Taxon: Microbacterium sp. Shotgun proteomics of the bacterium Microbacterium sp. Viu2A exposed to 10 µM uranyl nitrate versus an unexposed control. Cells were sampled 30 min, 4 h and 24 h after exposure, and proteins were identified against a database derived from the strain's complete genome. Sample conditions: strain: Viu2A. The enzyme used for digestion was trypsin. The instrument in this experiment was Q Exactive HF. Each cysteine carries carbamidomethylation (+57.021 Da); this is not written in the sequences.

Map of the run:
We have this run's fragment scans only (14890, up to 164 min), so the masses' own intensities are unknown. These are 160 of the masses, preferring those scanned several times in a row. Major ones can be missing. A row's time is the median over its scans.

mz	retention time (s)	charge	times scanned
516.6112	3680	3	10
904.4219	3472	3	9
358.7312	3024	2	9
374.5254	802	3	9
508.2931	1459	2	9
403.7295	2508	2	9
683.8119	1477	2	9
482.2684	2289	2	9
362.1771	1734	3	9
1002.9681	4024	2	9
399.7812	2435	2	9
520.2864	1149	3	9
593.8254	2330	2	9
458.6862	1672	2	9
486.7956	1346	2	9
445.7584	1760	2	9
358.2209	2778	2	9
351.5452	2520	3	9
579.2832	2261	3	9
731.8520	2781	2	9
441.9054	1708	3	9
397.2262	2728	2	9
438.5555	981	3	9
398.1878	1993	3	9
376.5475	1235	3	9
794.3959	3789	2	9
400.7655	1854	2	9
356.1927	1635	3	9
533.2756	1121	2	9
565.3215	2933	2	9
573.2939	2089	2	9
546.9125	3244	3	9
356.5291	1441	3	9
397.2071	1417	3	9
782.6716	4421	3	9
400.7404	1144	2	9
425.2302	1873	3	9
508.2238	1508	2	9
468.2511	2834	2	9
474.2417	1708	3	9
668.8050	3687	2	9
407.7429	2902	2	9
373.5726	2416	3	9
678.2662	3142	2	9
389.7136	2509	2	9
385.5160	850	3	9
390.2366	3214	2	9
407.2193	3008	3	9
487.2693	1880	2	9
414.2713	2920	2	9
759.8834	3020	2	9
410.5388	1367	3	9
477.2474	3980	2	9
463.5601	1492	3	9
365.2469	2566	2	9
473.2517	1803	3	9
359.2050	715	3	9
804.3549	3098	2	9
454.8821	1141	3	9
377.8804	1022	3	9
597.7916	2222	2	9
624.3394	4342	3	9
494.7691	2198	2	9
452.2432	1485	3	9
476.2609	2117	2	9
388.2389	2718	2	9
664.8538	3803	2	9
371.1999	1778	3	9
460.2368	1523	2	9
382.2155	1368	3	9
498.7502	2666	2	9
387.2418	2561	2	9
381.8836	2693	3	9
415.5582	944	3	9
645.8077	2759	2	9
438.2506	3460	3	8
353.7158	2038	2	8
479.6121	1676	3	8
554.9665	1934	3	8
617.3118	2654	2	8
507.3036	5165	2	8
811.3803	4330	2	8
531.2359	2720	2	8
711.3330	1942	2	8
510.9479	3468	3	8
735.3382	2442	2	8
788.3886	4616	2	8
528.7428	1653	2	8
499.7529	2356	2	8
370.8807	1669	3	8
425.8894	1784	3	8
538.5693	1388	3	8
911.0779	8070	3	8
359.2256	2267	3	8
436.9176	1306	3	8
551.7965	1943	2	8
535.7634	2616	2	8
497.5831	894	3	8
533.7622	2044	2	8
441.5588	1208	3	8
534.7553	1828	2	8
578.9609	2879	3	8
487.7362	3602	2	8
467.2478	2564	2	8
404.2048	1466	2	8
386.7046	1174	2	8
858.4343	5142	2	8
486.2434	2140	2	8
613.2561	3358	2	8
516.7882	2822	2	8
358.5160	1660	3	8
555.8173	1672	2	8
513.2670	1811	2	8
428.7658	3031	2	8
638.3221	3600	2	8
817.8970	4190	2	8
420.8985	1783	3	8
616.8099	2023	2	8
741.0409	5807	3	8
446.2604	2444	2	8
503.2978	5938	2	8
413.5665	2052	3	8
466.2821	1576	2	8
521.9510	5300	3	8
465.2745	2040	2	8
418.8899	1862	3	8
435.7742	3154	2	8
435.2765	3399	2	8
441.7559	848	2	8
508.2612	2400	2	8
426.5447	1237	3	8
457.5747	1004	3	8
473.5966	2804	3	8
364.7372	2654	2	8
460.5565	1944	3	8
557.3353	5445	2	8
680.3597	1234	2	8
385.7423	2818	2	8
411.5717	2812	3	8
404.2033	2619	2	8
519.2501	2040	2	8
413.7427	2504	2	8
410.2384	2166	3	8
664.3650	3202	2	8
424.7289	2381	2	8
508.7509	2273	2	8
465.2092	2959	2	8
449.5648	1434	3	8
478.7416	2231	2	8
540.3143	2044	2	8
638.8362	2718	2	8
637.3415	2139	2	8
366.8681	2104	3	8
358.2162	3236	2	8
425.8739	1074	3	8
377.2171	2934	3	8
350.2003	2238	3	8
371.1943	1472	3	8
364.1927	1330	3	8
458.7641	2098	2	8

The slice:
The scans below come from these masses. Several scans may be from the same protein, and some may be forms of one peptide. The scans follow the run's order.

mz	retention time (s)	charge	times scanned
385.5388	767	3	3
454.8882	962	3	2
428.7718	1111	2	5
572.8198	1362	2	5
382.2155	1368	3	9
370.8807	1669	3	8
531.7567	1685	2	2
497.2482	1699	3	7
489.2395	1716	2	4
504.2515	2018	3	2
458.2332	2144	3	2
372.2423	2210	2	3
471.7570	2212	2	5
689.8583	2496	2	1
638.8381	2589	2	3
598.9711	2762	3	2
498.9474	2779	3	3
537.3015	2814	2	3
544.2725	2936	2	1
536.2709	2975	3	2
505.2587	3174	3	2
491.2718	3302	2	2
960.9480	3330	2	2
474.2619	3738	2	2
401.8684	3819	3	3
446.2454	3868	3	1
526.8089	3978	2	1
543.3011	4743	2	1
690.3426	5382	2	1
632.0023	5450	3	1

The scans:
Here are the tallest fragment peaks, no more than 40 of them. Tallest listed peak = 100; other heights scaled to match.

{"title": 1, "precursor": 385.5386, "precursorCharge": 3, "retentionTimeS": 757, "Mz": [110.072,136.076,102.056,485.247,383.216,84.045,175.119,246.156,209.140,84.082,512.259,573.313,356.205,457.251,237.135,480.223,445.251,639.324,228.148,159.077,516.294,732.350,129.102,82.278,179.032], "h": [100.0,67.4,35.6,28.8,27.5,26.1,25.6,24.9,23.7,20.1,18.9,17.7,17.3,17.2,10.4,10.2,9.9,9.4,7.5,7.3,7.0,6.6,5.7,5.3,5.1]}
Explained peaks: y1 at 175.119 | y4 at 445.251 | y5 at 516.294 | y6 at 573.313 | b2 at 228.148 | b3 at 356.205 | b4 at 485.247 | b6 at 639.324 | a4 at 457.251 | E-H2O immonium at 84.045 | E immonium at 102.056
First choice: RAQEPGANVGR
Match confidence: 99%
Close rivals: none in contention
Source protein: Uncharacterized protein (F6W70_09220, A0A4Y4B7N7, Microbacterium maritypicum)

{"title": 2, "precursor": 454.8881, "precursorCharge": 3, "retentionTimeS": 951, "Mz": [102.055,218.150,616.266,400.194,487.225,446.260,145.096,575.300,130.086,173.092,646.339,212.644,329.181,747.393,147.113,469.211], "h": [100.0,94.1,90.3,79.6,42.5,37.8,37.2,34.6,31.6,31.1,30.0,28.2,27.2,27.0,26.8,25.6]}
Explained peaks: y1 at 147.113 | y2 at 218.150 | y4 at 446.260 | y5 at 575.300 | y6 at 646.339 | y7 at 747.393 | b4 at 400.194 | b5 at 487.225 | b6 at 616.266 | y1-NH3 at 130.086 | y3-H2O at 329.181 | b5-H2O at 469.211 | int. TA-CO at 145.096 | int. TA at 173.092 | E immonium at 102.055
First choice: RAGDSETAEVEAK
Match confidence: 99%
Close rivals: none in contention
Source protein: Protein translocase subunit SecA (secA, A0AAJ5V9M0, Microbacterium maritypicum)

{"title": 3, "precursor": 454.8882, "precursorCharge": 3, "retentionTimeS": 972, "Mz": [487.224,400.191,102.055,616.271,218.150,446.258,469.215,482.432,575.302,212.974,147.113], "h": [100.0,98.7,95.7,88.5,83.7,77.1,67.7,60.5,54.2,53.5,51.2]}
The same precursor as scan 2 and at about the same time. Shared peaks include that scan's b4, b5, b6, y1, y2, y4 and y5.
Explained peaks: y1 at 147.113 | y2 at 218.150 | y4 at 446.258 | y5 at 575.302 | b4 at 400.191 | b5 at 487.224 | b6 at 616.271 | b5-H2O at 469.215 | E immonium at 102.055
First choice: RAGDSETAEVEAK
Match confidence: 99%
Close rivals: none in contention
Source protein: Protein translocase subunit SecA (secA, A0AAJ5V9M0, Microbacterium maritypicum)

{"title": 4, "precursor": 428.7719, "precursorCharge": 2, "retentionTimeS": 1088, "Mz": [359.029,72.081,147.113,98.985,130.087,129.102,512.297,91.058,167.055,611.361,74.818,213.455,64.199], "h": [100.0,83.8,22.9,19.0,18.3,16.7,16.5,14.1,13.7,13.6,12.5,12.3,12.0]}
Explained peaks: y1 at 147.113 | b4 at 512.297 | b5 at 611.361 | y1-H2O at 129.102 | y1-NH3 at 130.087 | V immonium at 72.081
First choice: RLNQVVK
Match confidence: 98%
Close rivals: none in contention
Source protein: Protein translocase subunit SecA (secA, A0AAJ5V9M0, Microbacterium maritypicum)

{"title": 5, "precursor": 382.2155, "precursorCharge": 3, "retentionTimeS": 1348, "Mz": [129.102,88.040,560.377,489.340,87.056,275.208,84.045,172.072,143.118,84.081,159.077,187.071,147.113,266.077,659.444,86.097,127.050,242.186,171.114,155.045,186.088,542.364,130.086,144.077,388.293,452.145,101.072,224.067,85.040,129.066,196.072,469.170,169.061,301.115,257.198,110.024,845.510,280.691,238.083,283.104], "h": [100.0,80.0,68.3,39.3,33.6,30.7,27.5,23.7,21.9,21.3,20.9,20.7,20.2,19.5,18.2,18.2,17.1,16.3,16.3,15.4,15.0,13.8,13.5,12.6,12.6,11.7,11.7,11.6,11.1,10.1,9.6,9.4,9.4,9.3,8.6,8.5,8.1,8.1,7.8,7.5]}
Explained peaks: y1 at 147.113 | y2 at 275.208 | y3 at 388.293 | y4 at 489.340 | y5 at 560.377 | y5++ at 280.691 | y6 at 659.444 | y8 at 845.510 | b2 at 172.072 | y1-H2O at 129.102 | y1-NH3 at 130.086 | y2-H2O at 257.198 | y5-H2O at 542.364 | b2-NH3 at 155.045 | b3-NH3 at 283.104 | b5-NH3 at 469.170 | a1 at 87.056 | a2 at 144.077 | int. AV-CO at 143.118 | int. DA-CO at 159.077 | int. AV at 171.114 | int. GQ at 186.088 | int. DA at 187.071 | int. LK at 242.186 | int. GQD at 301.115 | Q-NH3 immonium at 84.045 | K-NH3 immonium at 84.081 | L/I immonium at 86.097 | D immonium at 88.040 | Q immonium at 101.072
First choice: NGQDAVATLKK
Match confidence: 99%
Close rivals: none in contention
Source protein: 30S ribosomal protein S7 (rpsG, A0ACD4B4C4, Microbacterium maritypicum)

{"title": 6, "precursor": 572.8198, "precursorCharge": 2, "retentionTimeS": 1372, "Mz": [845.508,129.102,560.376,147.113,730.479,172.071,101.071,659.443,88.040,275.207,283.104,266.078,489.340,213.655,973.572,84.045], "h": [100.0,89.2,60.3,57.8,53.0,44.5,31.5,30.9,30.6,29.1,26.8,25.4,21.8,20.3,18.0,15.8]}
The same neutral mass as scan 5, at another charge and at about the same time. Shared peaks include scan 5's b2, y1, y2, y4, y5, y6 and y8.
Explained peaks: y1 at 147.113 | y2 at 275.207 | y4 at 489.340 | y5 at 560.376 | y6 at 659.443 | y7 at 730.479 | y8 at 845.508 | y9 at 973.572 | b2 at 172.071 | y1-H2O at 129.102 | b3-NH3 at 283.104 | Q-NH3 immonium at 84.045 | D immonium at 88.040 | Q immonium at 101.071
First choice: NGQDAVATLKK
Match confidence: 99%
Close rivals: none in contention
Source protein: 30S ribosomal protein S7 (rpsG, A0ACD4B4C4, Microbacterium maritypicum)

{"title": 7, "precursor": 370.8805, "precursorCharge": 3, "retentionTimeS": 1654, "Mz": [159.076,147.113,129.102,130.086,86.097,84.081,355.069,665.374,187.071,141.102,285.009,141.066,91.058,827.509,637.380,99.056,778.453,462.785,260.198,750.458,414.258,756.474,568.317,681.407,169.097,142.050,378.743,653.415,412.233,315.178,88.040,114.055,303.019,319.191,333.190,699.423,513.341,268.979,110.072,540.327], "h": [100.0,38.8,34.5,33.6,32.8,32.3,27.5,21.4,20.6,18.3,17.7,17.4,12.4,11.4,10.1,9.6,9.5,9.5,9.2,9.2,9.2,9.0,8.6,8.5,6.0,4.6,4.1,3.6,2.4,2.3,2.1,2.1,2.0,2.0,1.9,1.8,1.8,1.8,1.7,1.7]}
Explained peaks: y1 at 147.113 | y2 at 260.198 | y5 at 513.341 | y7 at 756.474 | y7++ at 378.743 | y8 at 827.509 | y8++ at 414.258 | y9++ at 462.785 | b2 at 187.071 | y1-H2O at 129.102 | y1-NH3 at 130.086 | a1 at 88.040 | a2 at 159.076 | int. AP-CO at 141.102 | int. AP at 169.097 | int. ASR at 315.178 | int. PASR at 412.233 | K-NH3 immonium at 84.081 | L/I immonium at 86.097
First choice: DAPASRPGVLK
Match confidence: 99%
Close rivals: none in contention
Source protein: 50S ribosomal protein L15 (rplO, A0ACD4B4E9, Microbacterium maritypicum)

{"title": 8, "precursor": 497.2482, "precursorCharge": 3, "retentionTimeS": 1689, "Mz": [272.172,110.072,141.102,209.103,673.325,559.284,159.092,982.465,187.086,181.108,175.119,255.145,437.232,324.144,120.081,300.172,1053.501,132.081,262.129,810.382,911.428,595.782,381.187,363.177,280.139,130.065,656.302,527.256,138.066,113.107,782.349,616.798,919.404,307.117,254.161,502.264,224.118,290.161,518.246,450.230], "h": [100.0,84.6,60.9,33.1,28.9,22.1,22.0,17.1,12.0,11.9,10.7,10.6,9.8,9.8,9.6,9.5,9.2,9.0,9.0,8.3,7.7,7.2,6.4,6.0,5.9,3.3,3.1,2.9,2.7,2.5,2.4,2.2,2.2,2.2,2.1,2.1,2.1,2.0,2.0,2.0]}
Explained peaks: y1 at 175.119 | y2 at 272.172 | y4 at 502.264 | y5 at 559.284 | y6 at 673.325 | y7 at 810.382 | y8 at 911.428 | y9 at 982.465 | y10 at 1053.501 | y10++ at 527.256 | y11++ at 595.782 | b2 at 300.172 | b3 at 437.232 | b5++ at 290.161 | y2-H2O at 254.161 | y2-NH3 at 255.145 | y6-NH3 at 656.302 | y10-H2O++ at 518.246 | int. HA-CO at 181.108 | int. HA at 209.103 | int. HAA at 280.139 | int. WH at 324.144 | int. HAAT at 381.187 | H immonium at 110.072 | W immonium at 159.092
First choice: LWHAATHNGTEPR
Match confidence: 99%
Close rivals: none in contention
Source protein: Uncharacterized protein (F6W70_09220, A0A4Y4B7N7, Microbacterium maritypicum)

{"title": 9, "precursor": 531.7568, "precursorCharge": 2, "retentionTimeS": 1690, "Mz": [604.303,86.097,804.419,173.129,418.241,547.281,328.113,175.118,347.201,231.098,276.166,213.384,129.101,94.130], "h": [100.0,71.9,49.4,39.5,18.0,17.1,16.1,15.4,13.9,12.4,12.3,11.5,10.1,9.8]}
Explained peaks: y1 at 175.118 | y2 at 276.166 | y3 at 347.201 | y4 at 418.241 | y5 at 547.281 | y6 at 604.303 | y8 at 804.419 | b3-H2O at 328.113 | a2 at 231.098 | L/I immonium at 86.097
First choice: EESLGEAATR
Match confidence: 99%
Close rivals: none in contention
Source protein: Protein translocase subunit SecA (secA, A0AAJ5V9M0, Microbacterium maritypicum)

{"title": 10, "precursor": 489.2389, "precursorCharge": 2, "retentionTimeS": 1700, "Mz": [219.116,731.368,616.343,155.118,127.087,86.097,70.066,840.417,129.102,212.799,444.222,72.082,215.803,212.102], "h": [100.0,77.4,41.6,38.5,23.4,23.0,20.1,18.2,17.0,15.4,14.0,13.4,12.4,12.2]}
Explained peaks: y6 at 616.343 | y7 at 731.368 | a2 at 219.116 | P immonium at 70.066 | V immonium at 72.082 | L/I immonium at 86.097
First choice: M[+15.9949]VDGSLSPR
Match confidence: 90%
Close rivals: none in contention
Source protein: a variant or close relative of Elongation factor 4 (lepA, A0AAJ5VDQ4, Microbacterium maritypicum)

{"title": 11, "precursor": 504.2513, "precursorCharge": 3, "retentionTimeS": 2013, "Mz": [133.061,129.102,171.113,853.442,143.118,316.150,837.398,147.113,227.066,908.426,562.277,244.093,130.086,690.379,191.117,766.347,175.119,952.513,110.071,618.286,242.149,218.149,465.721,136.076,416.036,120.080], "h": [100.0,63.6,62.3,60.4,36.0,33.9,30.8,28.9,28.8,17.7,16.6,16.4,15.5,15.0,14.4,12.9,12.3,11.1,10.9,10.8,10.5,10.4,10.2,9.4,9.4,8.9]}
Explained peaks: y1 at 147.113 | y2 at 218.149 | y6 at 690.379 | y7 at 853.442 | y8 at 952.513 | b2 at 244.093 | y1-H2O at 129.102 | y1-NH3 at 130.086 | b2-NH3 at 227.066 | int. SDL at 316.150 | Y immonium at 136.076
First choice: DQSDLVYKNETAK
Match confidence: 99%
Close rivals: none in contention
Source protein: Protein translocase subunit SecA (secA, A0AAJ5V9M0, Microbacterium maritypicum)

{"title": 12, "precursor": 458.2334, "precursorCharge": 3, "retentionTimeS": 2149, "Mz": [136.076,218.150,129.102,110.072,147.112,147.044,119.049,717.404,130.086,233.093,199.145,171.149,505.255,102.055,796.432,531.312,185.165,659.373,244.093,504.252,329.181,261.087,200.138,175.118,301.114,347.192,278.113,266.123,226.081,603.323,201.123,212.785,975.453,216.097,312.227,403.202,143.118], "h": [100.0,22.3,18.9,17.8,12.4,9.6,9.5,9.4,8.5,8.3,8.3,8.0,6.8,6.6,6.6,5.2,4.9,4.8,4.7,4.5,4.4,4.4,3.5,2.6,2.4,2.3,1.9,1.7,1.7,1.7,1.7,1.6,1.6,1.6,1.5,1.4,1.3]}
Explained peaks: y1 at 147.112 | y2 at 218.150 | y3 at 347.192 | y5 at 531.312 | y6 at 659.373 | y7 at 796.432 | b2 at 278.113 | y1-H2O at 129.102 | y1-NH3 at 130.086 | y2-H2O at 200.138 | y2-NH3 at 201.123 | y3-H2O at 329.181 | b2-NH3 at 261.087 | int. NE-CO at 216.097 | int. NE-H2O at 226.081 | int. NE at 244.093 | int. HQ at 266.123 | int. NEG at 301.114 | E immonium at 102.055 | H immonium at 110.072 | Y immonium at 136.076
First choice: YNEGIHQAIEAK
Match confidence: 99%
Close rivals: none in contention
Source protein: Protein translocase subunit SecA (secA, A0AAJ5V9M0, Microbacterium maritypicum)

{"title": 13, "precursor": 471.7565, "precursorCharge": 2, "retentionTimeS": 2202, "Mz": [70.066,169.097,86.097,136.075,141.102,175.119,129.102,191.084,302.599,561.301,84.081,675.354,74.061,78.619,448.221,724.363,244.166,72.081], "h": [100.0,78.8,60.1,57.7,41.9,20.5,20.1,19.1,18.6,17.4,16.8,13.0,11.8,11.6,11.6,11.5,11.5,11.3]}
Explained peaks: y2 at 244.166 | y4 at 448.221 | y5 at 561.301 | y6 at 675.354 | b2 at 169.097 | y1-H2O at 129.102 | a2 at 141.102 | P immonium at 70.066 | V immonium at 72.081 | K-NH3 immonium at 84.081 | L/I immonium at 86.097
First choice: PAVNLGM[+15.9949]PK
Match confidence: 99%
Close rivals: none in contention
Source protein: Flavodoxin-dependent (E)-4-hydroxy-3-methylbut-2-enyl-diphosphate synthase (ispG, A0ACD4B218, Microbacterium maritypicum)

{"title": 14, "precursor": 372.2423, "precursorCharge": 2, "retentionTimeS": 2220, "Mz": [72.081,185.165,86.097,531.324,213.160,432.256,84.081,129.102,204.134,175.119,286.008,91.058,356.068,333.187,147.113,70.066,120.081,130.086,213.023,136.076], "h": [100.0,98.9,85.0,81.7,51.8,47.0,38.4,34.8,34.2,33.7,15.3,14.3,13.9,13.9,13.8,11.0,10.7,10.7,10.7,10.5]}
Explained peaks: y1 at 175.119 | y3 at 333.187 | y4 at 432.256 | y5 at 531.324 | b2 at 213.160 | a2 at 185.165 | V immonium at 72.081 | L/I immonium at 86.097
First choice: VLVVSAR
Match confidence: 95%
Close rivals: none in contention
Source protein: AAA family ATPase (MLI01_05910, A0A4Y4B258, Microbacterium maritypicum)

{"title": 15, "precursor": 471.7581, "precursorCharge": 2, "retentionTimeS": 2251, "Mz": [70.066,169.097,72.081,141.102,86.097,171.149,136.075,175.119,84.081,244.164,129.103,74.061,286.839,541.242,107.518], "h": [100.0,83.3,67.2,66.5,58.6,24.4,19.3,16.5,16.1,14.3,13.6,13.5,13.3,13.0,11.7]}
Explained peaks: y2 at 244.164 | b2 at 169.097 | y1-H2O at 129.103 | a2 at 141.102 | P immonium at 70.066 | V immonium at 72.081 | K-NH3 immonium at 84.081 | L/I immonium at 86.097
First choice: PAVNLGM[+15.9949]PK
Match confidence: 90%
Close rivals: none in contention
Source protein: Flavodoxin-dependent (E)-4-hydroxy-3-methylbut-2-enyl-diphosphate synthase (ispG, A0ACD4B218, Microbacterium maritypicum)

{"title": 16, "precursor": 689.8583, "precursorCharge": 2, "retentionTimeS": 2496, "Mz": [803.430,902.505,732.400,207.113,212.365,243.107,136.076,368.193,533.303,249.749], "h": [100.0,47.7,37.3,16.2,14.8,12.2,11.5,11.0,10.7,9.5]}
Explained peaks: y5 at 533.303 | y8 at 732.400 | y9 at 803.430 | y10 at 902.505 | a2 at 207.113 | int. AGN at 243.107 | Y immonium at 136.076
First choice: YAGNAVAGAAGTTVR
Match confidence: 90%
Close rivals: none in contention
Source protein: Di-and tripeptidase (MLI01_11880, A0A4Y4B8S7, Microbacterium maritypicum)

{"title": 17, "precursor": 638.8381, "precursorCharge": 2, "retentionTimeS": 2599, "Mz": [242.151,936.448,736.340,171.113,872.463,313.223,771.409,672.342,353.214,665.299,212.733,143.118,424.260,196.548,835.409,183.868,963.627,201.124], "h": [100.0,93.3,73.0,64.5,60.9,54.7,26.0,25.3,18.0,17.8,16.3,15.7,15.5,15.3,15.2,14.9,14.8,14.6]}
Explained peaks: y6 at 665.299 | y7 at 736.340 | y8 at 835.409 | y9 at 936.448 | b2 at 171.113 | b3 at 242.151 | y7-CH4SO at 672.342 | y8-CH4SO at 771.409 | y9-CH4SO at 872.463 | b5-H2O at 424.260 | a2 at 143.118 | int. VT at 201.124
First choice: LGAVTVATNM[+15.9949]AGR
Match confidence: 99%
Close rivals: none in contention
Source protein: Protein translocase subunit SecA (secA, A0AAJ5V9M0, Microbacterium maritypicum)

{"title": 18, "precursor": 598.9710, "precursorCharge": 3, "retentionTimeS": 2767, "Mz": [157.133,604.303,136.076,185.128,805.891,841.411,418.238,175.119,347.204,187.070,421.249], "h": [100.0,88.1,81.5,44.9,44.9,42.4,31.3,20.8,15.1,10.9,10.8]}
Compared with scan 9, this peptide measures about 732.39 Da heavier. The peaks in common include that scan's y1, y3, y4 and y6.
Explained peaks: y1 at 175.119 | y3 at 347.204 | y4 at 418.238 | y6 at 604.303 | y14++ at 805.891 | y15++ at 841.411 | b2 at 185.128 | a2 at 157.133 | int. GE at 187.070 | Y immonium at 136.076
First choice: IAYQTREESLGEAATR
Match confidence: 90%
Close rivals: none in contention
Source protein: Protein translocase subunit SecA (secA, A0AAJ5V9M0, Microbacterium maritypicum)

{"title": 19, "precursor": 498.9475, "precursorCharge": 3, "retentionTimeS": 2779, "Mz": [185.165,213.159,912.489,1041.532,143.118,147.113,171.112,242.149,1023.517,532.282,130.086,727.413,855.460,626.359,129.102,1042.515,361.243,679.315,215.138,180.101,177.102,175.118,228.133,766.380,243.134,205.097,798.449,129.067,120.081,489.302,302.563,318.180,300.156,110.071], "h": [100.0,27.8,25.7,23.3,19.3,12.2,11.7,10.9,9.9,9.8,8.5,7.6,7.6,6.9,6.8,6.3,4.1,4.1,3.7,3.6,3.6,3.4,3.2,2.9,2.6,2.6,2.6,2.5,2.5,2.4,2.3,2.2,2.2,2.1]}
Explained peaks: nothing assigned
First choice: none found

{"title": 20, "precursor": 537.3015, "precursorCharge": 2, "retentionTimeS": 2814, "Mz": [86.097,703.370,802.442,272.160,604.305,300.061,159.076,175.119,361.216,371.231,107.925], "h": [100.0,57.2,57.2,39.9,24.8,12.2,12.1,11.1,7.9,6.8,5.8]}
Explained peaks: y1 at 175.119 | y3 at 361.216 | y5 at 604.305 | y6 at 703.370 | y7 at 802.442 | b2 at 159.076 | b3 at 272.160 | b4 at 371.231 | L/I immonium at 86.097
First choice: TGIVVQDVSR
Match confidence: 99%
Close rivals: none in contention
Source protein: ABC transporter ATP-binding protein (NMQ05_05395, A0ACD4B849, Microbacterium maritypicum)

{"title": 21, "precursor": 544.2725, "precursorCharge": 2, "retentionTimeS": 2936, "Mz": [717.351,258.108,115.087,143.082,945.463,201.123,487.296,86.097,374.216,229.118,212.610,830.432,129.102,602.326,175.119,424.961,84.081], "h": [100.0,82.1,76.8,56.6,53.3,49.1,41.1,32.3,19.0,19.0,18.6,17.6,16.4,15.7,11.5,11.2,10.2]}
Explained peaks: y1 at 175.119 | y3 at 374.216 | y4 at 487.296 | y5 at 602.326 | y6 at 717.351 | y7 at 830.432 | y8 at 945.463 | b2 at 143.082 | b3 at 258.108 | a2 at 115.087 | int. DL-CO at 201.123 | int. DL at 229.118 | L/I immonium at 86.097
First choice: AADLDDIAQR
Match confidence: 99%
Close rivals: none in contention
Source protein: Phosphoenolpyruvate-protein phosphotransferase (MLI01_12050, A0A4Y4B7D5, Microbacterium maritypicum)

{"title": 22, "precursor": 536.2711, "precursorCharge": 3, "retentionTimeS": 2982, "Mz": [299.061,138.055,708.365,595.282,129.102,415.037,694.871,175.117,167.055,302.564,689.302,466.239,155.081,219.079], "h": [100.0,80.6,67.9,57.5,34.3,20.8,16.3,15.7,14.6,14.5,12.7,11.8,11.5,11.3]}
Explained peaks: y1 at 175.117 | y3 at 466.239 | y4 at 595.282 | y5 at 708.365 | y11++ at 694.871 | b2 at 219.079 | b6 at 689.302 | b2-CH4SO at 155.081
First choice: AM[+15.9949]AQRDPLIEYQR
Match confidence: 99%
Close rivals: none in contention
Source protein: Protein translocase subunit SecA (secA, A0AAJ5V9M0, Microbacterium maritypicum)

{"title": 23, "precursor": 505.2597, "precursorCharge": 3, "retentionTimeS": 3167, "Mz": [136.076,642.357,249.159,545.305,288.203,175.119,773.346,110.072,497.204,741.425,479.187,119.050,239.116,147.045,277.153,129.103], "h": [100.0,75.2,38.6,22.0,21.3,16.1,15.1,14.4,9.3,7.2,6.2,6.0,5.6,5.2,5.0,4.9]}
Explained peaks: y1 at 175.119 | y2 at 288.203 | y5 at 545.305 | y6 at 642.357 | y7 at 741.425 | b2 at 277.153 | b6 at 773.346 | a2 at 249.159 | int. TH at 239.116 | H immonium at 110.072 | Y immonium at 136.076
First choice: YLETHEVPGAEIR
Match confidence: 99%
Close rivals: none in contention
Source protein: N-acetyltransferase (NMQ05_02370, A0ACD4B729, Microbacterium maritypicum)

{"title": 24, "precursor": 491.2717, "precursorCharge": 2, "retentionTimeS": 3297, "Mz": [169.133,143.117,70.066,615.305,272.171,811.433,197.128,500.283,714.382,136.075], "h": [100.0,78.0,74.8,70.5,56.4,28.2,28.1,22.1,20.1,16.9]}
Explained peaks: y2 at 272.171 | y4 at 500.283 | y5 at 615.305 | y6 at 714.382 | y7 at 811.433 | a2 at 143.117 | int. PV-CO at 169.133 | int. PV at 197.128 | P immonium at 70.066
First choice: GIPVDVEPR
Match confidence: 99%
Close rivals: none in contention
Source protein: Type IIA DNA topoisomerase subunit B (NMQ05_08410, A0ACD4BAP2, Microbacterium maritypicum)

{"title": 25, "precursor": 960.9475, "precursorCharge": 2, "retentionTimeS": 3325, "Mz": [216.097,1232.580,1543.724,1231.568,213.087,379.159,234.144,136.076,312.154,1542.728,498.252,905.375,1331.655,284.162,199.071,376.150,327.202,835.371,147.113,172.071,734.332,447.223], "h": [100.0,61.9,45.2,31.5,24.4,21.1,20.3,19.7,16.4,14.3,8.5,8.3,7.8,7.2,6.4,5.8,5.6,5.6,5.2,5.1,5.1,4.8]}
Explained peaks: y1 at 147.113 | y2 at 234.144 | y4 at 498.252 | y7 at 905.375 | y10 at 1231.568 | y13 at 1542.728 | b2 at 216.097 | b3 at 379.159 | b2-NH3 at 199.071 | b14-H2O++ at 835.371 | int. PD at 213.087 | int. PDV at 312.154 | int. PTK at 327.202 | int. YPD at 376.150 | int. PTKEYD at 734.332 | Y immonium at 136.076
First choice: TNYPDVPTKEYDTYSK
Match confidence: 90%
Close rivals: none in contention
Source protein: ABC transporter substrate-binding protein (F6W70_15615, A0A4Y4B383, Microbacterium maritypicum)

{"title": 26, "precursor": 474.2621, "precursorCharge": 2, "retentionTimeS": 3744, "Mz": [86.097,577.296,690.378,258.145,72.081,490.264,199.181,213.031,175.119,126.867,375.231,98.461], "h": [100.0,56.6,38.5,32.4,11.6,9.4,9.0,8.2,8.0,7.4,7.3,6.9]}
Explained peaks: y1 at 175.119 | y3 at 375.231 | y4 at 490.264 | y5 at 577.296 | y6 at 690.378 | b3 at 258.145 | V immonium at 72.081 | L/I immonium at 86.097
First choice: SGLLSDVTR
Match confidence: 99%
Close rivals: none in contention
Source protein: Bifunctional (P)ppGpp synthetase/guanosine-3',5'-bis(Diphosphate) 3'-pyrophosphohydrolase (NMQ05_08710, A0ACD4BAH1, Microbacterium maritypicum)

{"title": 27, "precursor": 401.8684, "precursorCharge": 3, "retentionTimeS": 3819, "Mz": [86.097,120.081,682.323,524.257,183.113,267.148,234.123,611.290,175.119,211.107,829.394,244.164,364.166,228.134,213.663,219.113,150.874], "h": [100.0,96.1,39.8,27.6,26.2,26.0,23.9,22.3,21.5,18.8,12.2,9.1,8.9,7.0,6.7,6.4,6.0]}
Explained peaks: y1 at 175.119 | y4 at 524.257 | y5 at 611.290 | y6 at 682.323 | y7 at 829.394 | b2 at 228.134 | b2-NH3 at 211.107 | int. FA at 219.113 | L/I immonium at 86.097 | F immonium at 120.081
First choice: LNFFASPHDR
Match confidence: 99%
Close rivals: none in contention
Source protein: FHA domain-containing protein (NMQ05_07060, A0ACD4B9E2, Microbacterium maritypicum)

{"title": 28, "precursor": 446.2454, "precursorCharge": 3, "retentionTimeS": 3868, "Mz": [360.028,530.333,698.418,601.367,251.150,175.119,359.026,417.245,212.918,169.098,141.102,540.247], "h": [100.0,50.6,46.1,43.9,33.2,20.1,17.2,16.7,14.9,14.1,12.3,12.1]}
Explained peaks: y1 at 175.119 | y3 at 417.245 | y4 at 530.333 | y5 at 601.367 | y6 at 698.418 | b2 at 251.150 | b5 at 540.247 | int. PA-CO at 141.102 | int. PA at 169.098
First choice: LHSDSVPALLER
Match confidence: 99%
Close rivals: none in contention
Source protein: AAA family ATPase (MLI01_05910, A0A4Y4B258, Microbacterium maritypicum)

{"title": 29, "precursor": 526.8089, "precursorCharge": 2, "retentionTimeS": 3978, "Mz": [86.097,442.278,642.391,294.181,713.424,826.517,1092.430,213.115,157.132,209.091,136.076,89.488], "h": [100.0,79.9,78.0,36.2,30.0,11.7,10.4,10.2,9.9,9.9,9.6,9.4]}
Explained peaks: y4 at 442.278 | y6 at 642.391 | y7 at 713.424 | y8 at 826.517 | b2-H2O at 209.091 | L/I immonium at 86.097
First choice: EPLASLPVAR
Match confidence: 90%
Close rivals: none in contention
Source protein: AAA family ATPase (MLI01_05910, A0A4Y4B258, Microbacterium maritypicum)

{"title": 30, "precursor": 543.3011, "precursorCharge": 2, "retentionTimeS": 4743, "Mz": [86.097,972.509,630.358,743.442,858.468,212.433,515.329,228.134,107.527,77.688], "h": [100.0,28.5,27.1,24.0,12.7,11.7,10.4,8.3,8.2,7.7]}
Explained peaks: y4 at 515.329 | y5 at 630.358 | y6 at 743.442 | y7 at 858.468 | y8 at 972.509 | b2 at 228.134 | L/I immonium at 86.097
First choice: INDLDNLIR
Match confidence: 99%
Close rivals: none in contention
Source protein: Bifunctional (P)ppGpp synthetase/guanosine-3',5'-bis(Diphosphate) 3'-pyrophosphohydrolase (NMQ05_08710, A0ACD4BAH1, Microbacterium maritypicum)

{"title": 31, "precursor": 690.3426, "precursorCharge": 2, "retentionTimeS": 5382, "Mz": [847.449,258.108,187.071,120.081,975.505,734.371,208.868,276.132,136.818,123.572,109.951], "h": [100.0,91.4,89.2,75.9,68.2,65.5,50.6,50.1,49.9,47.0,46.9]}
Explained peaks: y6 at 734.371 | y7 at 847.449 | y8 at 975.505 | b2 at 187.071 | b3 at 258.108 | int. FQ at 276.132 | F immonium at 120.081
First choice: DAAFQLSELETR
Match confidence: 90%
Close rivals: none in contention
Source protein: Type IIA DNA topoisomerase subunit B (NMQ05_08410, A0ACD4BAP2, Microbacterium maritypicum)

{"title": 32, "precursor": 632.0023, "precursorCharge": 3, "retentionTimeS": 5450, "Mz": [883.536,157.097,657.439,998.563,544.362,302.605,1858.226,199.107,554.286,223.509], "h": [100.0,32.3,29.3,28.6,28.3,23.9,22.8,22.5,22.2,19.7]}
Explained peaks: y4 at 544.362 | y5 at 657.439 | y7 at 883.536 | y8 at 998.563 | a2 at 157.097 | int. PLDLD at 554.286
First choice: SPADSPLDLDPELLQKR
Match confidence: 90%
Close rivals: none in contention
Source protein: Arginine--tRNA ligase (argS, A0AAJ5SH36, Microbacterium maritypicum)

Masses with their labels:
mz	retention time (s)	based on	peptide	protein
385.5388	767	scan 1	RAQEPGANVGR	Uncharacterized protein (A0A4Y4B7N7)
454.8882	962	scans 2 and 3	RAGDSETAEVEAK	secA
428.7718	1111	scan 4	RLNQVVK	secA
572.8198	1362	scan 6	NGQDAVATLKK	rpsG
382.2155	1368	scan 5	NGQDAVATLKK	rpsG
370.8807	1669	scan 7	DAPASRPGVLK	rplO
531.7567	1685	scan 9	EESLGEAATR	secA
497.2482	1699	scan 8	LWHAATHNGTEPR	Uncharacterized protein (A0A4Y4B7N7)
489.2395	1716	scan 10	M[+15.9949]VDGSLSPR	a variant or close relative of lepA
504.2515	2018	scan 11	DQSDLVYKNETAK	secA
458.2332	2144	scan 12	YNEGIHQAIEAK	secA
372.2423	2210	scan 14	VLVVSAR	AAA family ATPase (A0A4Y4B258)
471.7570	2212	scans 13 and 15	PAVNLGM[+15.9949]PK	ispG
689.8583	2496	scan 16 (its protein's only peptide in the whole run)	YAGNAVAGAAGTTVR	Di-and tripeptidase (A0A4Y4B8S7) (rests on one peptide)
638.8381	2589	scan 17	LGAVTVATNM[+15.9949]AGR	secA
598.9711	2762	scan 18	IAYQTREESLGEAATR	secA
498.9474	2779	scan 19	not assigned	-
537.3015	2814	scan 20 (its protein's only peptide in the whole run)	TGIVVQDVSR	ABC transporter ATP-binding protein (A0ACD4B849) (rests on one peptide)
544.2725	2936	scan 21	AADLDDIAQR	Phosphoenolpyruvate-protein phosphotransferase (A0A4Y4B7D5)
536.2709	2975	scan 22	AM[+15.9949]AQRDPLIEYQR	secA
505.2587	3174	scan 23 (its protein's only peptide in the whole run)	YLETHEVPGAEIR	N-acetyltransferase (A0ACD4B729) (rests on one peptide)
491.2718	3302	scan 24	GIPVDVEPR	Type IIA DNA topoisomerase subunit B (A0ACD4BAP2)
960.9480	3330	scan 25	TNYPDVPTKEYDTYSK	ABC transporter substrate-binding protein (A0A4Y4B383)
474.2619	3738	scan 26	SGLLSDVTR	Bifunctional (P)ppGpp synthetase/guanosine-3',5'-bis(Diphosphate) 3'-pyrophosphohydrolase (A0ACD4BAH1)
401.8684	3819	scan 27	LNFFASPHDR	FHA domain-containing protein (A0ACD4B9E2)
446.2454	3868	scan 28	LHSDSVPALLER	AAA family ATPase (A0A4Y4B258)
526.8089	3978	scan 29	EPLASLPVAR	AAA family ATPase (A0A4Y4B258)
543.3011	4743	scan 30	INDLDNLIR	Bifunctional (P)ppGpp synthetase/guanosine-3',5'-bis(Diphosphate) 3'-pyrophosphohydrolase (A0ACD4BAH1)
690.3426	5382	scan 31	DAAFQLSELETR	Type IIA DNA topoisomerase subunit B (A0ACD4BAP2)
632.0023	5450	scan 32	SPADSPLDLDPELLQKR	argS

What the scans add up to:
- Scans 1 and 8: 2 peptides of Uncharacterized protein (F6W70_09220, A0A4Y4B7N7, Microbacterium maritypicum). These scans cover residues 88-98 and 177-189 of its 257 residues.
- Scans 2, 3, 4, 9, 11, 12, 17, 18 and 22: 8 peptides of Protein translocase subunit SecA (secA, A0AAJ5V9M0, Microbacterium maritypicum). These scans cover residues 19-25, 331-342, 404-416, 479-491, 745-760, 793-805 and 835-847 of its 933 residues.
- Scans 14, 28 and 29: 3 peptides of AAA family ATPase (MLI01_05910, A0A4Y4B258, Microbacterium maritypicum). These scans cover residues 332-338, 496-507 and 648-657 of its 1239 residues.
- Scans 24 and 31: 2 peptides of Type IIA DNA topoisomerase subunit B (NMQ05_08410, A0ACD4BAP2, Microbacterium maritypicum). These scans cover residues 77-85 and 201-212 of its 707 residues.
- Scans 26 and 30: 2 peptides of Bifunctional (P)ppGpp synthetase/guanosine-3',5'-bis(Diphosphate) 3'-pyrophosphohydrolase (NMQ05_08710, A0ACD4BAH1, Microbacterium maritypicum). These scans cover residues 27-35 and 684-692 of its 750 residues.